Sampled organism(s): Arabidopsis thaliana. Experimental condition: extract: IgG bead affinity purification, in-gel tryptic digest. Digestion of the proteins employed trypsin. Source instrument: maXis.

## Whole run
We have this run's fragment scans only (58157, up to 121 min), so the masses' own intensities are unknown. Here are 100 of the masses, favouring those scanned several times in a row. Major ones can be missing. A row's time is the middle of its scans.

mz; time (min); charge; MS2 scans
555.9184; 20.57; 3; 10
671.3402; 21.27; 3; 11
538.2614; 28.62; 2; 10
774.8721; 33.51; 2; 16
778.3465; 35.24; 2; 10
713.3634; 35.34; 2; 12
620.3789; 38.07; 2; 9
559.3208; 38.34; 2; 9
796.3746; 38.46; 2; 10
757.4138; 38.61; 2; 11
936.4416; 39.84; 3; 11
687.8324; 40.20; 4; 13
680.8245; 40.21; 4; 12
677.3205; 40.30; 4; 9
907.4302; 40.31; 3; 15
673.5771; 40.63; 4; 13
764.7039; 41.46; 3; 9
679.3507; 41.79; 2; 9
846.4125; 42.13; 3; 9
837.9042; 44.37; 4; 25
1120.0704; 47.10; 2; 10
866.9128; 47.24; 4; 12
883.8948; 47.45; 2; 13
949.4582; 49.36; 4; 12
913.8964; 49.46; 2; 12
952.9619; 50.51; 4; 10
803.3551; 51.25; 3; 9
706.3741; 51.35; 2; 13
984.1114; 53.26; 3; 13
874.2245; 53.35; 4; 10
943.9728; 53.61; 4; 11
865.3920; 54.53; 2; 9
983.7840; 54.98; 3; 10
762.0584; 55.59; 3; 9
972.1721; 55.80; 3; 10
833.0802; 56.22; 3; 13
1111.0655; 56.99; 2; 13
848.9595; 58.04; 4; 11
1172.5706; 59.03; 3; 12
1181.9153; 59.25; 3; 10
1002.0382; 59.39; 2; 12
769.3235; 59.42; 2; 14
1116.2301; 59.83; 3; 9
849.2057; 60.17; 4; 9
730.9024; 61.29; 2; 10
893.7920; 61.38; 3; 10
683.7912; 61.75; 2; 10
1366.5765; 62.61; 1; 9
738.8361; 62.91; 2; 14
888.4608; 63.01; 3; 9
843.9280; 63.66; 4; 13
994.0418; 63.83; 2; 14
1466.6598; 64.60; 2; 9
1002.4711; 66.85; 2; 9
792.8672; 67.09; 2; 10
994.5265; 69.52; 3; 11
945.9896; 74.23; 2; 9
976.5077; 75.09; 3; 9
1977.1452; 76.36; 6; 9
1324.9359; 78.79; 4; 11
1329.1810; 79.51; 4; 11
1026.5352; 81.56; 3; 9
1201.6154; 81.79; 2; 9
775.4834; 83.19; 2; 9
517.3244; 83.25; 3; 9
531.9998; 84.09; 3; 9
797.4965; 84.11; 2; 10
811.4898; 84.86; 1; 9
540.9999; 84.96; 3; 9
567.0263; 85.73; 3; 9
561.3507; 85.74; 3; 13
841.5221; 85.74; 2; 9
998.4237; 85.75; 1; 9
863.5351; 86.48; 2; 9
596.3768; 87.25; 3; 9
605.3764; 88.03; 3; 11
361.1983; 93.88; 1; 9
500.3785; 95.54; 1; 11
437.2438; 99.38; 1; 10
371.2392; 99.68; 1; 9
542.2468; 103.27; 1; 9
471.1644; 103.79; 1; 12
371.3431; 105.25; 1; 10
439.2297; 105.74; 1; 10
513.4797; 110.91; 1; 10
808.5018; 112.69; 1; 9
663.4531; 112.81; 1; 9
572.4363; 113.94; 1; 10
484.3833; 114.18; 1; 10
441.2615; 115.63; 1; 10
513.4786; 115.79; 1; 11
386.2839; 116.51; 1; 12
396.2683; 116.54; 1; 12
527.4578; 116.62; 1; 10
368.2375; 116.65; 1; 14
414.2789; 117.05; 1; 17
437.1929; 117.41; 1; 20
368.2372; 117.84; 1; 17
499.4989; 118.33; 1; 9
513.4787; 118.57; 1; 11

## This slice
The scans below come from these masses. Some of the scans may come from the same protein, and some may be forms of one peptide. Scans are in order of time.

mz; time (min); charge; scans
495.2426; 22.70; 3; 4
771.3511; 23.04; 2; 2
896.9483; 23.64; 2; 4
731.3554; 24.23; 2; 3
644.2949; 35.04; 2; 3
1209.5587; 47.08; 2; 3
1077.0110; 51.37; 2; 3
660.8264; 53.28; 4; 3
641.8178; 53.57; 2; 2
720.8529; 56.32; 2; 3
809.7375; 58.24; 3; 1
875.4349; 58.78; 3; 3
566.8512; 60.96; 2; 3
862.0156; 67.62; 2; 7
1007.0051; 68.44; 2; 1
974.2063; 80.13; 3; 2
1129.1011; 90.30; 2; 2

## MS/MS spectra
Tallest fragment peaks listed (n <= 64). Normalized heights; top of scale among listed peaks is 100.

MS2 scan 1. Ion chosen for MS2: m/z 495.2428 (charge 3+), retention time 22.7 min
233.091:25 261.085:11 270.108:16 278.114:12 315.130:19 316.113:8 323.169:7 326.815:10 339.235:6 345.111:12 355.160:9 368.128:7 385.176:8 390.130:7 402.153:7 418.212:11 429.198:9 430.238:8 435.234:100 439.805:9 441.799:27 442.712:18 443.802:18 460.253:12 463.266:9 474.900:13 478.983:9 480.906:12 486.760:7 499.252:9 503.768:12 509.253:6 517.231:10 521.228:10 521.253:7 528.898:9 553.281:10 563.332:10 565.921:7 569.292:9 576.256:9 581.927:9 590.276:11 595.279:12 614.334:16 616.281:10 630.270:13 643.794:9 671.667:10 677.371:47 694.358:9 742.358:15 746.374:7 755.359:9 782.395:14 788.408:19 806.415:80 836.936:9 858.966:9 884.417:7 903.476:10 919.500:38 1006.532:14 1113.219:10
Call: YNEASLENKPYR [very strong]
Source protein: Importin beta-like SAD2 homolog (At3g59020, F4J738)
Identified fragments: b2-NH3 (261.085), b2 (278.114), internal NEA (315.130), b3-NH3 (390.130), y3-NH3 (418.212), y3 (435.234), y7²⁺ (460.253), y8²⁺ (503.768), y4 (563.332), y5 (677.371), parent²⁺ (742.358), y6-H2O (788.408), y6 (806.415), y7 (919.500), y8 (1006.532)

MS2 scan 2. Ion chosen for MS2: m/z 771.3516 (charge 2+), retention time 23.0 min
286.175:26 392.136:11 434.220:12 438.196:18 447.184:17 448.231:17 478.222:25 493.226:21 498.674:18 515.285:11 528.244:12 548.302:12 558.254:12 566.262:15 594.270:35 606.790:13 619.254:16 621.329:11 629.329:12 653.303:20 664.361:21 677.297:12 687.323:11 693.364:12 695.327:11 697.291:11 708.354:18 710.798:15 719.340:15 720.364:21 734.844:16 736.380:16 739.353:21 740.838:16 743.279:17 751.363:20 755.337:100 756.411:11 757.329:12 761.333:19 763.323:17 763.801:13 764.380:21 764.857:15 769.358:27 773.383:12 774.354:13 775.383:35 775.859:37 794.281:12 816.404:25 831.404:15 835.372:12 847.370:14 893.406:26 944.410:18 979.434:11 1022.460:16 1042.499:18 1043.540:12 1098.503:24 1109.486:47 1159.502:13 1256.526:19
Call: TAIM[Oxidation]SEEAVTGSSDK [very strong]
Source protein: DExH-box ATP-dependent RNA helicase DExH11 (SKI2, F4JAA5)
Identified fragments: b3 (286.175), y5 (493.226), y6 (594.270), parent-CH4SO²⁺ (739.353), y8 (764.380), y9 (893.406), y10 (1022.460), b11-CH4SO (1042.499), y11 (1109.486), y12 (1256.526)

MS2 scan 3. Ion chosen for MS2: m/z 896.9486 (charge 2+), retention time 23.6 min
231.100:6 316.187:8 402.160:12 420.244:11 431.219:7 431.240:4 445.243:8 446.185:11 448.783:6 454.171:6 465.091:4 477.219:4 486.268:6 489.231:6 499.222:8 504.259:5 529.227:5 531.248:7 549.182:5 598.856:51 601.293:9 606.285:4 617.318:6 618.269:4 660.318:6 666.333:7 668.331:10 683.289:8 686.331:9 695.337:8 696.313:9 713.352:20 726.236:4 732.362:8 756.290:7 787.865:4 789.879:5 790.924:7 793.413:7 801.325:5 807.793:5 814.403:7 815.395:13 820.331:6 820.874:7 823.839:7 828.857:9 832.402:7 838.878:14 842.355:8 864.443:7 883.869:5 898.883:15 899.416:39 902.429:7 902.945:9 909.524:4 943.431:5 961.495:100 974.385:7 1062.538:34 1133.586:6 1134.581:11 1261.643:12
Call: TITESQATPASQASSSVK [very strong]
Source protein: Protein IQ-DOMAIN 32 (IQD32, Q9FXI5)
Identified fragments: b3 (316.187), y4 (420.244), internal TESQ (446.185), b6 (660.318), y14-NH3²⁺ (666.333), b7-H2O (713.352), y16²⁺ (789.879), y8 (793.413), b8-H2O (814.403), b8 (832.402), y9 (864.443), y10 (961.495), y11 (1062.538), y12 (1133.586), y13 (1261.643)

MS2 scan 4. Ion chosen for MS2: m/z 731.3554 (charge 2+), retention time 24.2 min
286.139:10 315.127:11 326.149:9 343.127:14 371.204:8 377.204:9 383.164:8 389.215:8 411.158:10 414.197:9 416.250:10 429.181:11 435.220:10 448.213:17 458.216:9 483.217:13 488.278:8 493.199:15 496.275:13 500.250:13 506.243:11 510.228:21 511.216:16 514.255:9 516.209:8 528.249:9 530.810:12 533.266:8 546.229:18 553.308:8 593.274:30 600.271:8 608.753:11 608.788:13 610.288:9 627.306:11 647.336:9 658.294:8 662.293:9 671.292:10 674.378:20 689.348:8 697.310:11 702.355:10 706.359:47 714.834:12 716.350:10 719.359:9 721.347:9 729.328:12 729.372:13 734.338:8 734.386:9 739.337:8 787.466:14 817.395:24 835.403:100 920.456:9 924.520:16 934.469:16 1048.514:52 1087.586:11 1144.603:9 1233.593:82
Call: VEGQNVELSETEK [very strong]
Source protein: Protein IQ-DOMAIN 32 (IQD32, Q9FXI5)
Identified fragments: b3 (286.139), internal EGQ (315.127), y3 (377.204), b4 (414.197), y4 (506.243), b5-H2O (510.228), b5-NH3 (511.216), y5 (593.274), y11-NH3²⁺ (608.788), b6 (627.306), y6 (706.359), y7-H2O (817.395), y7 (835.403), y8 (934.469), y9 (1048.514), y11 (1233.593)

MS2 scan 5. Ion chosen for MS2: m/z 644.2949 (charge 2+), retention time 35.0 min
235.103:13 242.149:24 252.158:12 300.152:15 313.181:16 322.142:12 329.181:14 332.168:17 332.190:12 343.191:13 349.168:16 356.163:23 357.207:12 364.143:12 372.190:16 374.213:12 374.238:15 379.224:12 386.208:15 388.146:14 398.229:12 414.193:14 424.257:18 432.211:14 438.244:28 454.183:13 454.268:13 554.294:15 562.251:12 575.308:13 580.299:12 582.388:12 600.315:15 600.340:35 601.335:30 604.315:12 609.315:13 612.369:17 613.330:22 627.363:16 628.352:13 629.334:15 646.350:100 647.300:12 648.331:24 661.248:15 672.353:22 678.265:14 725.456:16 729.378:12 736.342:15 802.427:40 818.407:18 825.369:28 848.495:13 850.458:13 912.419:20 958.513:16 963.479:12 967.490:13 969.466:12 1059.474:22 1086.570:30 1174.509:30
Call: IDFSDQSNFSK [moderate]
Source protein: Importin beta-like SAD2 homolog (At3g59020, F4J738), if the peptide is right
Identified fragments: y7 (825.369), y8 (912.419), y9 (1059.474), y10 (1174.509)

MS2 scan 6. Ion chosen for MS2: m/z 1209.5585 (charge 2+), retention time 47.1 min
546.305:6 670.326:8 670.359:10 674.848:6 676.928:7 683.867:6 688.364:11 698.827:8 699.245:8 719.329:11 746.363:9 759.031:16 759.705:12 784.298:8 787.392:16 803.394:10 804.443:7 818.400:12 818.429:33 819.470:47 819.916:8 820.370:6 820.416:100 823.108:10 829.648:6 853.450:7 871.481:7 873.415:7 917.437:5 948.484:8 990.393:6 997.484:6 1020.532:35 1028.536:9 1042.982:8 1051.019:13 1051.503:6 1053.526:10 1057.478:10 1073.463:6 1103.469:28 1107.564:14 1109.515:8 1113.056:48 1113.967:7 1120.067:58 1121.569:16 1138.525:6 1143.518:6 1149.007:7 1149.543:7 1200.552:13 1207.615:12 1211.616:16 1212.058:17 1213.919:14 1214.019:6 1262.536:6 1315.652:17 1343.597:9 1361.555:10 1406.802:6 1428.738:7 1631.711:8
Call: GTETEEDDLIGTELQGPSAADAAK [weak]
Source protein: Protein IQ-DOMAIN 32 (IQD32, Q9FXI5), if the peptide is right
Identified fragments: y9 (787.392), y17-H2O²⁺ (819.916), y17-NH3²⁺ (820.416), b9 (990.393), y11 (1028.536), y21-NH3²⁺ (1057.478), b10 (1103.469), parent-H2O²⁺ (1200.552), y14 (1315.652), y15 (1428.738), b15 (1631.711)

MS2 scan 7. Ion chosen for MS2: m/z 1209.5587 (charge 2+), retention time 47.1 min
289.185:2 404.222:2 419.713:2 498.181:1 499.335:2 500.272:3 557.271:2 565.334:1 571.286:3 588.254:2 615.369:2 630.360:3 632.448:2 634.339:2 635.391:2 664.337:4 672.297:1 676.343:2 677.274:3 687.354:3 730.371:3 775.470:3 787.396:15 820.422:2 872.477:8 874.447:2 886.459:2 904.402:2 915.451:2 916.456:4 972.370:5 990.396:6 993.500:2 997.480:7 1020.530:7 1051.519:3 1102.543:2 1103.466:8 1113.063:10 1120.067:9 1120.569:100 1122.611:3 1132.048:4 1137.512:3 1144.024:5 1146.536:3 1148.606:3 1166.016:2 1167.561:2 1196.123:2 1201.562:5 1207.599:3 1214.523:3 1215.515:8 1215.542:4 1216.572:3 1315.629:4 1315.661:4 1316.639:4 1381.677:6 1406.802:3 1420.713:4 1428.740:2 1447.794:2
Call: GTETEEDDLIGTELQGPSAADAAK [strong]
Source protein: Protein IQ-DOMAIN 32 (IQD32, Q9FXI5)
Identified fragments: y3 (289.185), y4 (404.222), y8 (730.371), y9 (787.396), y17-NH3²⁺ (820.422), y10 (915.451), b9-H2O (972.370), b9 (990.396), b10 (1103.466), y14 (1315.661), y15 (1428.740)

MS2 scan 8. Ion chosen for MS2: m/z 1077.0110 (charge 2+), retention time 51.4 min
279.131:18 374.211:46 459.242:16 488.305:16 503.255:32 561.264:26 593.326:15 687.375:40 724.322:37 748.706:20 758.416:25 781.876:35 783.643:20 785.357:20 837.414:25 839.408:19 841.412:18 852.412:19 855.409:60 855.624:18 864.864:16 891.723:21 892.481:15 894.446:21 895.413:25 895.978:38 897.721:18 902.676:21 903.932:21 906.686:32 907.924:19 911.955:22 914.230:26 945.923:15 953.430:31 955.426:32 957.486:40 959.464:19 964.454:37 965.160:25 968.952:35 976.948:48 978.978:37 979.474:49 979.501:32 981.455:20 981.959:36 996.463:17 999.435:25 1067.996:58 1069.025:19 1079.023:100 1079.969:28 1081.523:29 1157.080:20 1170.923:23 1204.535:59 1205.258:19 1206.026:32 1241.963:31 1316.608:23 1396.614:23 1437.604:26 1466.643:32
Call: VANFEYIDENEAAALEAQR [strong]
Source protein: CHD3-type chromatin-remodeling factor PICKLE (PKL, Q9S775)
Identified fragments: y3 (374.211), y4 (503.255), b5 (561.264), y6 (687.375), b6 (724.322), y7 (758.416), b7 (837.414), y15-H2O²⁺ (852.412), parent-H2O²⁺ (1067.996), y12 (1316.608), b13 (1466.643)

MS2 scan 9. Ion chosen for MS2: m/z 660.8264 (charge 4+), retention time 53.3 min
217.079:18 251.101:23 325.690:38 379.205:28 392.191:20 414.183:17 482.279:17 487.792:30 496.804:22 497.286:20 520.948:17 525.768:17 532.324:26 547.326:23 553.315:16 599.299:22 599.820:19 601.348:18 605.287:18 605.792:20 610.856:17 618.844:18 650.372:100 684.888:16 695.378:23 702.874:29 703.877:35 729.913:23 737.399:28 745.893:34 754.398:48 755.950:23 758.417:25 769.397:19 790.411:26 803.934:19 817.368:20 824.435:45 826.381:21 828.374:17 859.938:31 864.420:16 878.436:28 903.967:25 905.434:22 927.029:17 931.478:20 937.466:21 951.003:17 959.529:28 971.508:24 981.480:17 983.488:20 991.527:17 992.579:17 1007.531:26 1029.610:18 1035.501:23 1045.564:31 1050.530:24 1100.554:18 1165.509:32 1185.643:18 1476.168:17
Call: SELENM[Oxidation]LVQHVFPEFSSPAGHLR [strong]
Source protein: Importin beta-like SAD2 homolog (At3g59020, F4J738)
Identified fragments: b2 (217.079), y6²⁺ (325.690), internal AGHL (379.205), y4 (482.279), y5 (553.315), y11²⁺ (599.299), y6 (650.372), y7 (737.399), y8 (824.435), b14-H2O²⁺ (826.381), y9 (971.508), b18-H2O²⁺ (1035.501), y10 (1100.554)

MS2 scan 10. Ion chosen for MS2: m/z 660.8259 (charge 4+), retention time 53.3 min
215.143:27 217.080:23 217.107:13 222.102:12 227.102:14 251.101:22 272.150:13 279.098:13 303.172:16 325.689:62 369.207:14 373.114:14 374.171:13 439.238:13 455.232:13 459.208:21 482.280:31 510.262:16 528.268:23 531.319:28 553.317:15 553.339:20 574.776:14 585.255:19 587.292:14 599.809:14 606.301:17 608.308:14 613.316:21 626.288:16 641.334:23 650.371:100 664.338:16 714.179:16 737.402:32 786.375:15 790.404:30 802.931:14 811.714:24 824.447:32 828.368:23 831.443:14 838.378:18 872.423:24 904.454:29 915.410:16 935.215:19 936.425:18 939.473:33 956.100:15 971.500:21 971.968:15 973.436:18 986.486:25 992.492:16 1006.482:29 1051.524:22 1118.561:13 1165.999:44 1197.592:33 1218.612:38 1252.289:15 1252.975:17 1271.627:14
Same precursor as scan 9 and at about the same time. The peaks in common include scan 9's b2, y4, y5, y6, y6²⁺, y7 and y9.
Call: SELENM[Oxidation]LVQHVFPEFSSPAGHLR [strong]
Source protein: Importin beta-like SAD2 homolog (At3g59020, F4J738)
Identified fragments: b2 (217.080), y6²⁺ (325.689), y7²⁺ (369.207), internal FPE (374.171), b4 (459.208), y4 (482.280), y5 (553.317), y6 (650.371), y7 (737.402), y16²⁺ (904.454), b8-NH3 (915.410), y9 (971.500), y11 (1197.592)

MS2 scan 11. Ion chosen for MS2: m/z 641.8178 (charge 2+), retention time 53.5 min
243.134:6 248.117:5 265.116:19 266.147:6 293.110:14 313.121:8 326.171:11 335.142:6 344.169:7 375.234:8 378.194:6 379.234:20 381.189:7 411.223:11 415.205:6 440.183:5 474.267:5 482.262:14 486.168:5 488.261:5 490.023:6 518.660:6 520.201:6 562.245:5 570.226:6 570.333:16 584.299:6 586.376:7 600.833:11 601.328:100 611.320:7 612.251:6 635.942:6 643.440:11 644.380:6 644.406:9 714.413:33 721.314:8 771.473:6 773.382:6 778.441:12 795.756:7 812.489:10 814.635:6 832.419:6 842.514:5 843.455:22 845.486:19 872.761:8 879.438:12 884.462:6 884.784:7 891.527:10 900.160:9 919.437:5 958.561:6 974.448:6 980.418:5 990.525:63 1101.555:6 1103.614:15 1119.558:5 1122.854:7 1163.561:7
Call: YEFELPELSR [very strong]
Source protein: Clustered mitochondria protein (FMT, F4J5S1)
Identified fragments: a2 (265.116), b2 (293.110), y3 (375.234), b3 (440.183), y5-NH3 (584.299), y5 (601.328), y6 (714.413), y7 (843.455), y8 (990.525), y9-H2O (1101.555), y9 (1119.558)

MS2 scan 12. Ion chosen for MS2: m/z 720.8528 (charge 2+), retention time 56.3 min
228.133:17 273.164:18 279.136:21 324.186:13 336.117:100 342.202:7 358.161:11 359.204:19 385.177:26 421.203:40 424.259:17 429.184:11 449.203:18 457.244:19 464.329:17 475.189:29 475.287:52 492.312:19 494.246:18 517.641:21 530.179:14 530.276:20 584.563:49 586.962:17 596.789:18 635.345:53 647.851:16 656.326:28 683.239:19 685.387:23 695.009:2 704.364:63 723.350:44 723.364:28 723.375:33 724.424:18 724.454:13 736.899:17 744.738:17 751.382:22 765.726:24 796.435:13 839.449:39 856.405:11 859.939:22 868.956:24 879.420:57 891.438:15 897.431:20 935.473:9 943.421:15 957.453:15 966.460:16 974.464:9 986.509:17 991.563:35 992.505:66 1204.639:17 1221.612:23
Call: GYDIIEDLYSPR [strong]
Source protein: Importin beta-like SAD2 homolog (At3g59020, F4J738)
Identified fragments: b3 (336.117), internal DII (342.202), internal IED (358.161), y3 (359.204), b4 (449.203), y5 (635.345), y7 (879.420), y8 (992.505)

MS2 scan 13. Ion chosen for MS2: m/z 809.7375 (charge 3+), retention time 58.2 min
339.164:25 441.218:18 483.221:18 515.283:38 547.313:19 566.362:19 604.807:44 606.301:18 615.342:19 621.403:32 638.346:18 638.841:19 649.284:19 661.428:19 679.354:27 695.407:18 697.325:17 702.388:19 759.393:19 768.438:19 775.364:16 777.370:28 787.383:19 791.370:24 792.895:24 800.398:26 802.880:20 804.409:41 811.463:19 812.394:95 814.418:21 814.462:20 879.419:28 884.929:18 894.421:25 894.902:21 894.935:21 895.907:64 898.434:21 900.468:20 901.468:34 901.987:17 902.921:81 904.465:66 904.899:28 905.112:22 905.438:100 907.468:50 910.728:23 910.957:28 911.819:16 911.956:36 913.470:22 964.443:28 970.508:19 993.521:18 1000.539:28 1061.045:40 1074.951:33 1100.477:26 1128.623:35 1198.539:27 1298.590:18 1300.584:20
Call: FC[Carbamidomethyl]VLRPELITSFC[Carbamidomethyl]QAESLEK [strong]
Source protein: Clustered mitochondria protein (FMT, F4J5S1)
Identified fragments: b10²⁺ (615.342), y7-NH3 (787.383), y7 (804.409), b13²⁺ (812.394), b15²⁺ (911.956), y8 (964.443), b9 (1128.623), y10 (1198.539)

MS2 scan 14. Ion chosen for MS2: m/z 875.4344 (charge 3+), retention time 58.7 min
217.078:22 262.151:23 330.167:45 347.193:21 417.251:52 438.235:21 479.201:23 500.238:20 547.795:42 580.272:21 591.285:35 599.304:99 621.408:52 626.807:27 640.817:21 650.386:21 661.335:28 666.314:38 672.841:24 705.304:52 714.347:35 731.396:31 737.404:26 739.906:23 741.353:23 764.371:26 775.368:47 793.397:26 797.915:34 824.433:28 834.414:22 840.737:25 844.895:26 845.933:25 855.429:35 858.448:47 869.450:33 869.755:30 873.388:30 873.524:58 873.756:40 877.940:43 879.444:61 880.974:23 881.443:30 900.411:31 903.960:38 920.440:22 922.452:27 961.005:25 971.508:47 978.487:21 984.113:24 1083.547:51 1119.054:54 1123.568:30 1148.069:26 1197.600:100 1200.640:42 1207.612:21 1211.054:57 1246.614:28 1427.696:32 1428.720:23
Against scan 10, the neutral mass is about 15.99 Da lighter. The peaks in common include that scan's y7, y9 and y11.
Call: SELENMLVQHVFPEFSSPAGHLR [strong]
Source protein: Importin beta-like SAD2 homolog (At3g59020, F4J738)
Identified fragments: b3 (330.167), b10²⁺ (591.285), y11²⁺ (599.304), b11²⁺ (640.817), y12²⁺ (672.841), b12²⁺ (714.347), y7 (737.404), y8 (824.433), y15-H2O²⁺ (845.933), parent-NH3³⁺ (869.755), y17²⁺ (961.005), y9 (971.508), y19²⁺ (1083.547), y20²⁺ (1148.069), y11 (1197.600), b12 (1427.696)

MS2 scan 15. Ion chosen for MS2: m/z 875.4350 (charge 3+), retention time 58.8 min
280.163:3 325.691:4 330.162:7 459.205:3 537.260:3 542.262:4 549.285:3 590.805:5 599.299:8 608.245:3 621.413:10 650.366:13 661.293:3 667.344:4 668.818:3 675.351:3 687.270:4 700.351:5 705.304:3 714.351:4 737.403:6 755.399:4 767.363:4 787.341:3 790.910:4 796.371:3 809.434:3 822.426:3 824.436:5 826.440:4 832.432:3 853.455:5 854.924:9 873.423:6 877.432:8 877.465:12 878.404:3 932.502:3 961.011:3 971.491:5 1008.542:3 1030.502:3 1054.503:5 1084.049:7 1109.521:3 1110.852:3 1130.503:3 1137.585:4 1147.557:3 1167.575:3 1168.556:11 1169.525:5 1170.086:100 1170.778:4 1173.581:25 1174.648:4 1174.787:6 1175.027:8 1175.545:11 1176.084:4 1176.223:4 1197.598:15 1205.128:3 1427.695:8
Same precursor as scan 14 and at about the same time. Recurring here: that scan's b12, b12²⁺, y7, y8, y9, y11, y11²⁺ and y17²⁺.
Call: SELENMLVQHVFPEFSSPAGHLR [strong]
Source protein: Importin beta-like SAD2 homolog (At3g59020, F4J738)
Identified fragments: y6²⁺ (325.691), b3 (330.162), b4 (459.205), y10-NH3²⁺ (542.262), y11²⁺ (599.299), y6 (650.366), b6-NH3 (687.270), b12²⁺ (714.351), y7 (737.403), y14²⁺ (790.910), y8 (824.436), y15²⁺ (854.924), y17²⁺ (961.011), y9 (971.491), y11 (1197.598), b12 (1427.695)

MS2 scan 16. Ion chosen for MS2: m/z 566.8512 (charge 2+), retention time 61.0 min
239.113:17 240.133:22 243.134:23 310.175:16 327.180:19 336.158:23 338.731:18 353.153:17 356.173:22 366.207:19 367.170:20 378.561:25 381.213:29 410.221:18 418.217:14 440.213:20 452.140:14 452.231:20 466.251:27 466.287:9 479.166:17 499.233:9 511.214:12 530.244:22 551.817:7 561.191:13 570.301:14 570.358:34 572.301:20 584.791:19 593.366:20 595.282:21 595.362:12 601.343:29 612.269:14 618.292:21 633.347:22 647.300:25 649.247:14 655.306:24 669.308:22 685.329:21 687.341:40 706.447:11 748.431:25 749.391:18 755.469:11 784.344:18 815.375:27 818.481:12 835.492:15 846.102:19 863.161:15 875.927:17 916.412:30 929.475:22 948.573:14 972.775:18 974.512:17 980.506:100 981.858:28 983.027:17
Call: ALLELLVAYK [strong]
Source protein: Importin beta-like SAD2 homolog (At3g59020, F4J738)
Identified fragments: y2 (310.175), y3 (381.213), y5 (593.366), y6 (706.447), y7 (835.492), y8 (948.573)

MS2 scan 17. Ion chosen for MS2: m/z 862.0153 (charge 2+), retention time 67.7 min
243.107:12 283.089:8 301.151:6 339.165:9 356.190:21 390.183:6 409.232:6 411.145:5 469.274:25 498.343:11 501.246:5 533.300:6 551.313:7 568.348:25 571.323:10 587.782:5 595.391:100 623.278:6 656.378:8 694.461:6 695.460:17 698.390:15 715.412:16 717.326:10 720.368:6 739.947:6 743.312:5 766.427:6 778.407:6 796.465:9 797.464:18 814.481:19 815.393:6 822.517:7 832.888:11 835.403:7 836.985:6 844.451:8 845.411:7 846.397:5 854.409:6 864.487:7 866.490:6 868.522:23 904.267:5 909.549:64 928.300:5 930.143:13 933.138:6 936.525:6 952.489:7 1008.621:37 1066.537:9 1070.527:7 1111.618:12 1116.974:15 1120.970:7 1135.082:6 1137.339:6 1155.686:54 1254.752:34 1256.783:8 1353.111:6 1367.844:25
Call: NQILVFVSQVPPILR [very strong]
Source protein: Importin beta-like SAD2 homolog (At3g59020, F4J738)
Identified fragments: b2 (243.107), b3-NH3 (339.165), b3 (356.190), b4 (469.274), y4 (498.343), b5-NH3 (551.313), b5 (568.348), y5 (595.391), y6 (694.461), b6-NH3 (698.390), b6 (715.412), b7-H2O (796.465), b7-NH3 (797.464), b7 (814.481), y7 (822.517), y8 (909.549), y9 (1008.621), b10-NH3 (1111.618), y10 (1155.686), y11 (1254.752), y12 (1367.844)

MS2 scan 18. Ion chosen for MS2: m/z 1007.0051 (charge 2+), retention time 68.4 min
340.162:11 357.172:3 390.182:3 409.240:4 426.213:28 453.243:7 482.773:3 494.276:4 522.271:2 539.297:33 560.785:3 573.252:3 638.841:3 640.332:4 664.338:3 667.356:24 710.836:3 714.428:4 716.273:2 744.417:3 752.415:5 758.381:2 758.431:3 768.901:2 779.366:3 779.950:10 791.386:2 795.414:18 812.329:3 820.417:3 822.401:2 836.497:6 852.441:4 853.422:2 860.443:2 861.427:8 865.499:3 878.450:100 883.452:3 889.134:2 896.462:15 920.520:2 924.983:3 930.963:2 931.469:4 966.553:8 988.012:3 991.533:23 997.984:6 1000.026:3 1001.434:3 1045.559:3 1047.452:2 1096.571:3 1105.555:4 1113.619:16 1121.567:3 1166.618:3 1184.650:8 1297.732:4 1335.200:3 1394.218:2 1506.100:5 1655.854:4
Call: EVENEDLAFTLETIVYK [strong]
Source protein: Importin beta-like SAD2 homolog (At3g59020, F4J738)
Identified fragments: y3 (409.240), b6 (716.273), y6 (752.415), b7-NH3 (812.329), y7 (865.499), y8 (966.553), parent-H2O²⁺ (997.984), b9 (1047.452), y9-NH3 (1096.571), y9 (1113.619), y10 (1184.650), y11 (1297.732), y14 (1655.854)

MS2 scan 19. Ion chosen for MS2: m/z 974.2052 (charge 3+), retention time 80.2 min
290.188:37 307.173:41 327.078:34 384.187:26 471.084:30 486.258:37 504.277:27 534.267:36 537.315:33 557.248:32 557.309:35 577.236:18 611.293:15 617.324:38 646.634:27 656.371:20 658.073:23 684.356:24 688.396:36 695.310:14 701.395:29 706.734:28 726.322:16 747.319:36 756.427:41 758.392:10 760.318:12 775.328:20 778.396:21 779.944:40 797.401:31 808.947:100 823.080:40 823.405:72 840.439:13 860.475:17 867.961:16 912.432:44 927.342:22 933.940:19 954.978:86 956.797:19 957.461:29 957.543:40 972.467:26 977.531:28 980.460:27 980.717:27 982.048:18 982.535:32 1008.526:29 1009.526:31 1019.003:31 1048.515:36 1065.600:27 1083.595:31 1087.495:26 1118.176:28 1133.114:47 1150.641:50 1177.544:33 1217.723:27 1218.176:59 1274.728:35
Call: VC[Carbamidomethyl]ILGLTSLFSLPAGQLPGEVLPHVFR [weak]
Source protein: Importin beta-like SAD2 homolog (At3g59020, F4J738), if the peptide is right
Identified fragments: b6 (656.371), y15²⁺ (808.947), b9 (957.543), y18²⁺ (982.535), y21²⁺ (1133.114), y10 (1150.641), y23²⁺ (1218.176), y24²⁺ (1274.728)

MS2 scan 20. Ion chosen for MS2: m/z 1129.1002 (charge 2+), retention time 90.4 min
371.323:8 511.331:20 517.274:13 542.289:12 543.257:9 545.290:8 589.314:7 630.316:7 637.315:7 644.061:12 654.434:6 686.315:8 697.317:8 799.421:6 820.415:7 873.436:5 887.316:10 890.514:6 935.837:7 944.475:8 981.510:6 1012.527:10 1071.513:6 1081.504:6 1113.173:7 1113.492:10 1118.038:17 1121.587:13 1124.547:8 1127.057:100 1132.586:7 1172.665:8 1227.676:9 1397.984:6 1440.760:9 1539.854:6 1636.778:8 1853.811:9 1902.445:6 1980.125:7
Call: STLTDSLVAAAGIIAQEVAGDVR [strong]
Source protein: Elongation factor 2 (LOS1, Q9ASR1)
Identified fragments: y5 (517.274), b8-H2O (799.421), y8 (873.436), y9 (944.475), b11-H2O (1012.527), y12 (1227.676), y15 (1440.760), y16 (1539.854)

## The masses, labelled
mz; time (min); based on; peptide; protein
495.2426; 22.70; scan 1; YNEASLENKPYR; At3g59020
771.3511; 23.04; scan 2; TAIM[Oxidation]SEEAVTGSSDK; SKI2
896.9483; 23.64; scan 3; TITESQATPASQASSSVK; IQD32
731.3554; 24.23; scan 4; VEGQNVELSETEK; IQD32
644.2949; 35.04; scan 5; IDFSDQSNFSK (uncertain); At3g59020, if the peptide is right
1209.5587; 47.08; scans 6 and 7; GTETEEDDLIGTELQGPSAADAAK; IQD32
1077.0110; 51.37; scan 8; VANFEYIDENEAAALEAQR; PKL
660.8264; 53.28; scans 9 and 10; SELENM[Oxidation]LVQHVFPEFSSPAGHLR; At3g59020
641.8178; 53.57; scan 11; YEFELPELSR; FMT
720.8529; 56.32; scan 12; GYDIIEDLYSPR; At3g59020
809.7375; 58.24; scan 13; FC[Carbamidomethyl]VLRPELITSFC[Carbamidomethyl]QAESLEK; FMT
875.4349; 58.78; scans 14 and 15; SELENMLVQHVFPEFSSPAGHLR; At3g59020
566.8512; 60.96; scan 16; ALLELLVAYK; At3g59020
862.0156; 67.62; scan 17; NQILVFVSQVPPILR; At3g59020
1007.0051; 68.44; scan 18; EVENEDLAFTLETIVYK; At3g59020
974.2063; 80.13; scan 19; VC[Carbamidomethyl]ILGLTSLFSLPAGQLPGEVLPHVFR (uncertain); At3g59020, if the peptide is right
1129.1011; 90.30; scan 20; STLTDSLVAAAGIIAQEVAGDVR; LOS1

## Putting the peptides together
- Scans 1, 9, 10, 12, 14, 15, 16, 17 and 18: 6 peptides of Importin beta-like SAD2 homolog (At3g59020, F4J738). These scans cover residues 91-105, 376-387, 420-431, 455-477, 554-570 and 871-880 of its 1030 residues. Scans 5 and 19 may belong here too.
- Scans 3, 4 and 7: 3 peptides of Protein IQ-DOMAIN 32 (IQD32, Q9FXI5). These scans cover residues 150-173, 397-409 and 639-656 of its 794 residues. Scan 6 may belong here too.
- Scans 11 and 13: 2 peptides of Clustered mitochondria protein (FMT, F4J5S1). These scans cover residues 676-695 and 961-970 of its 1407 residues.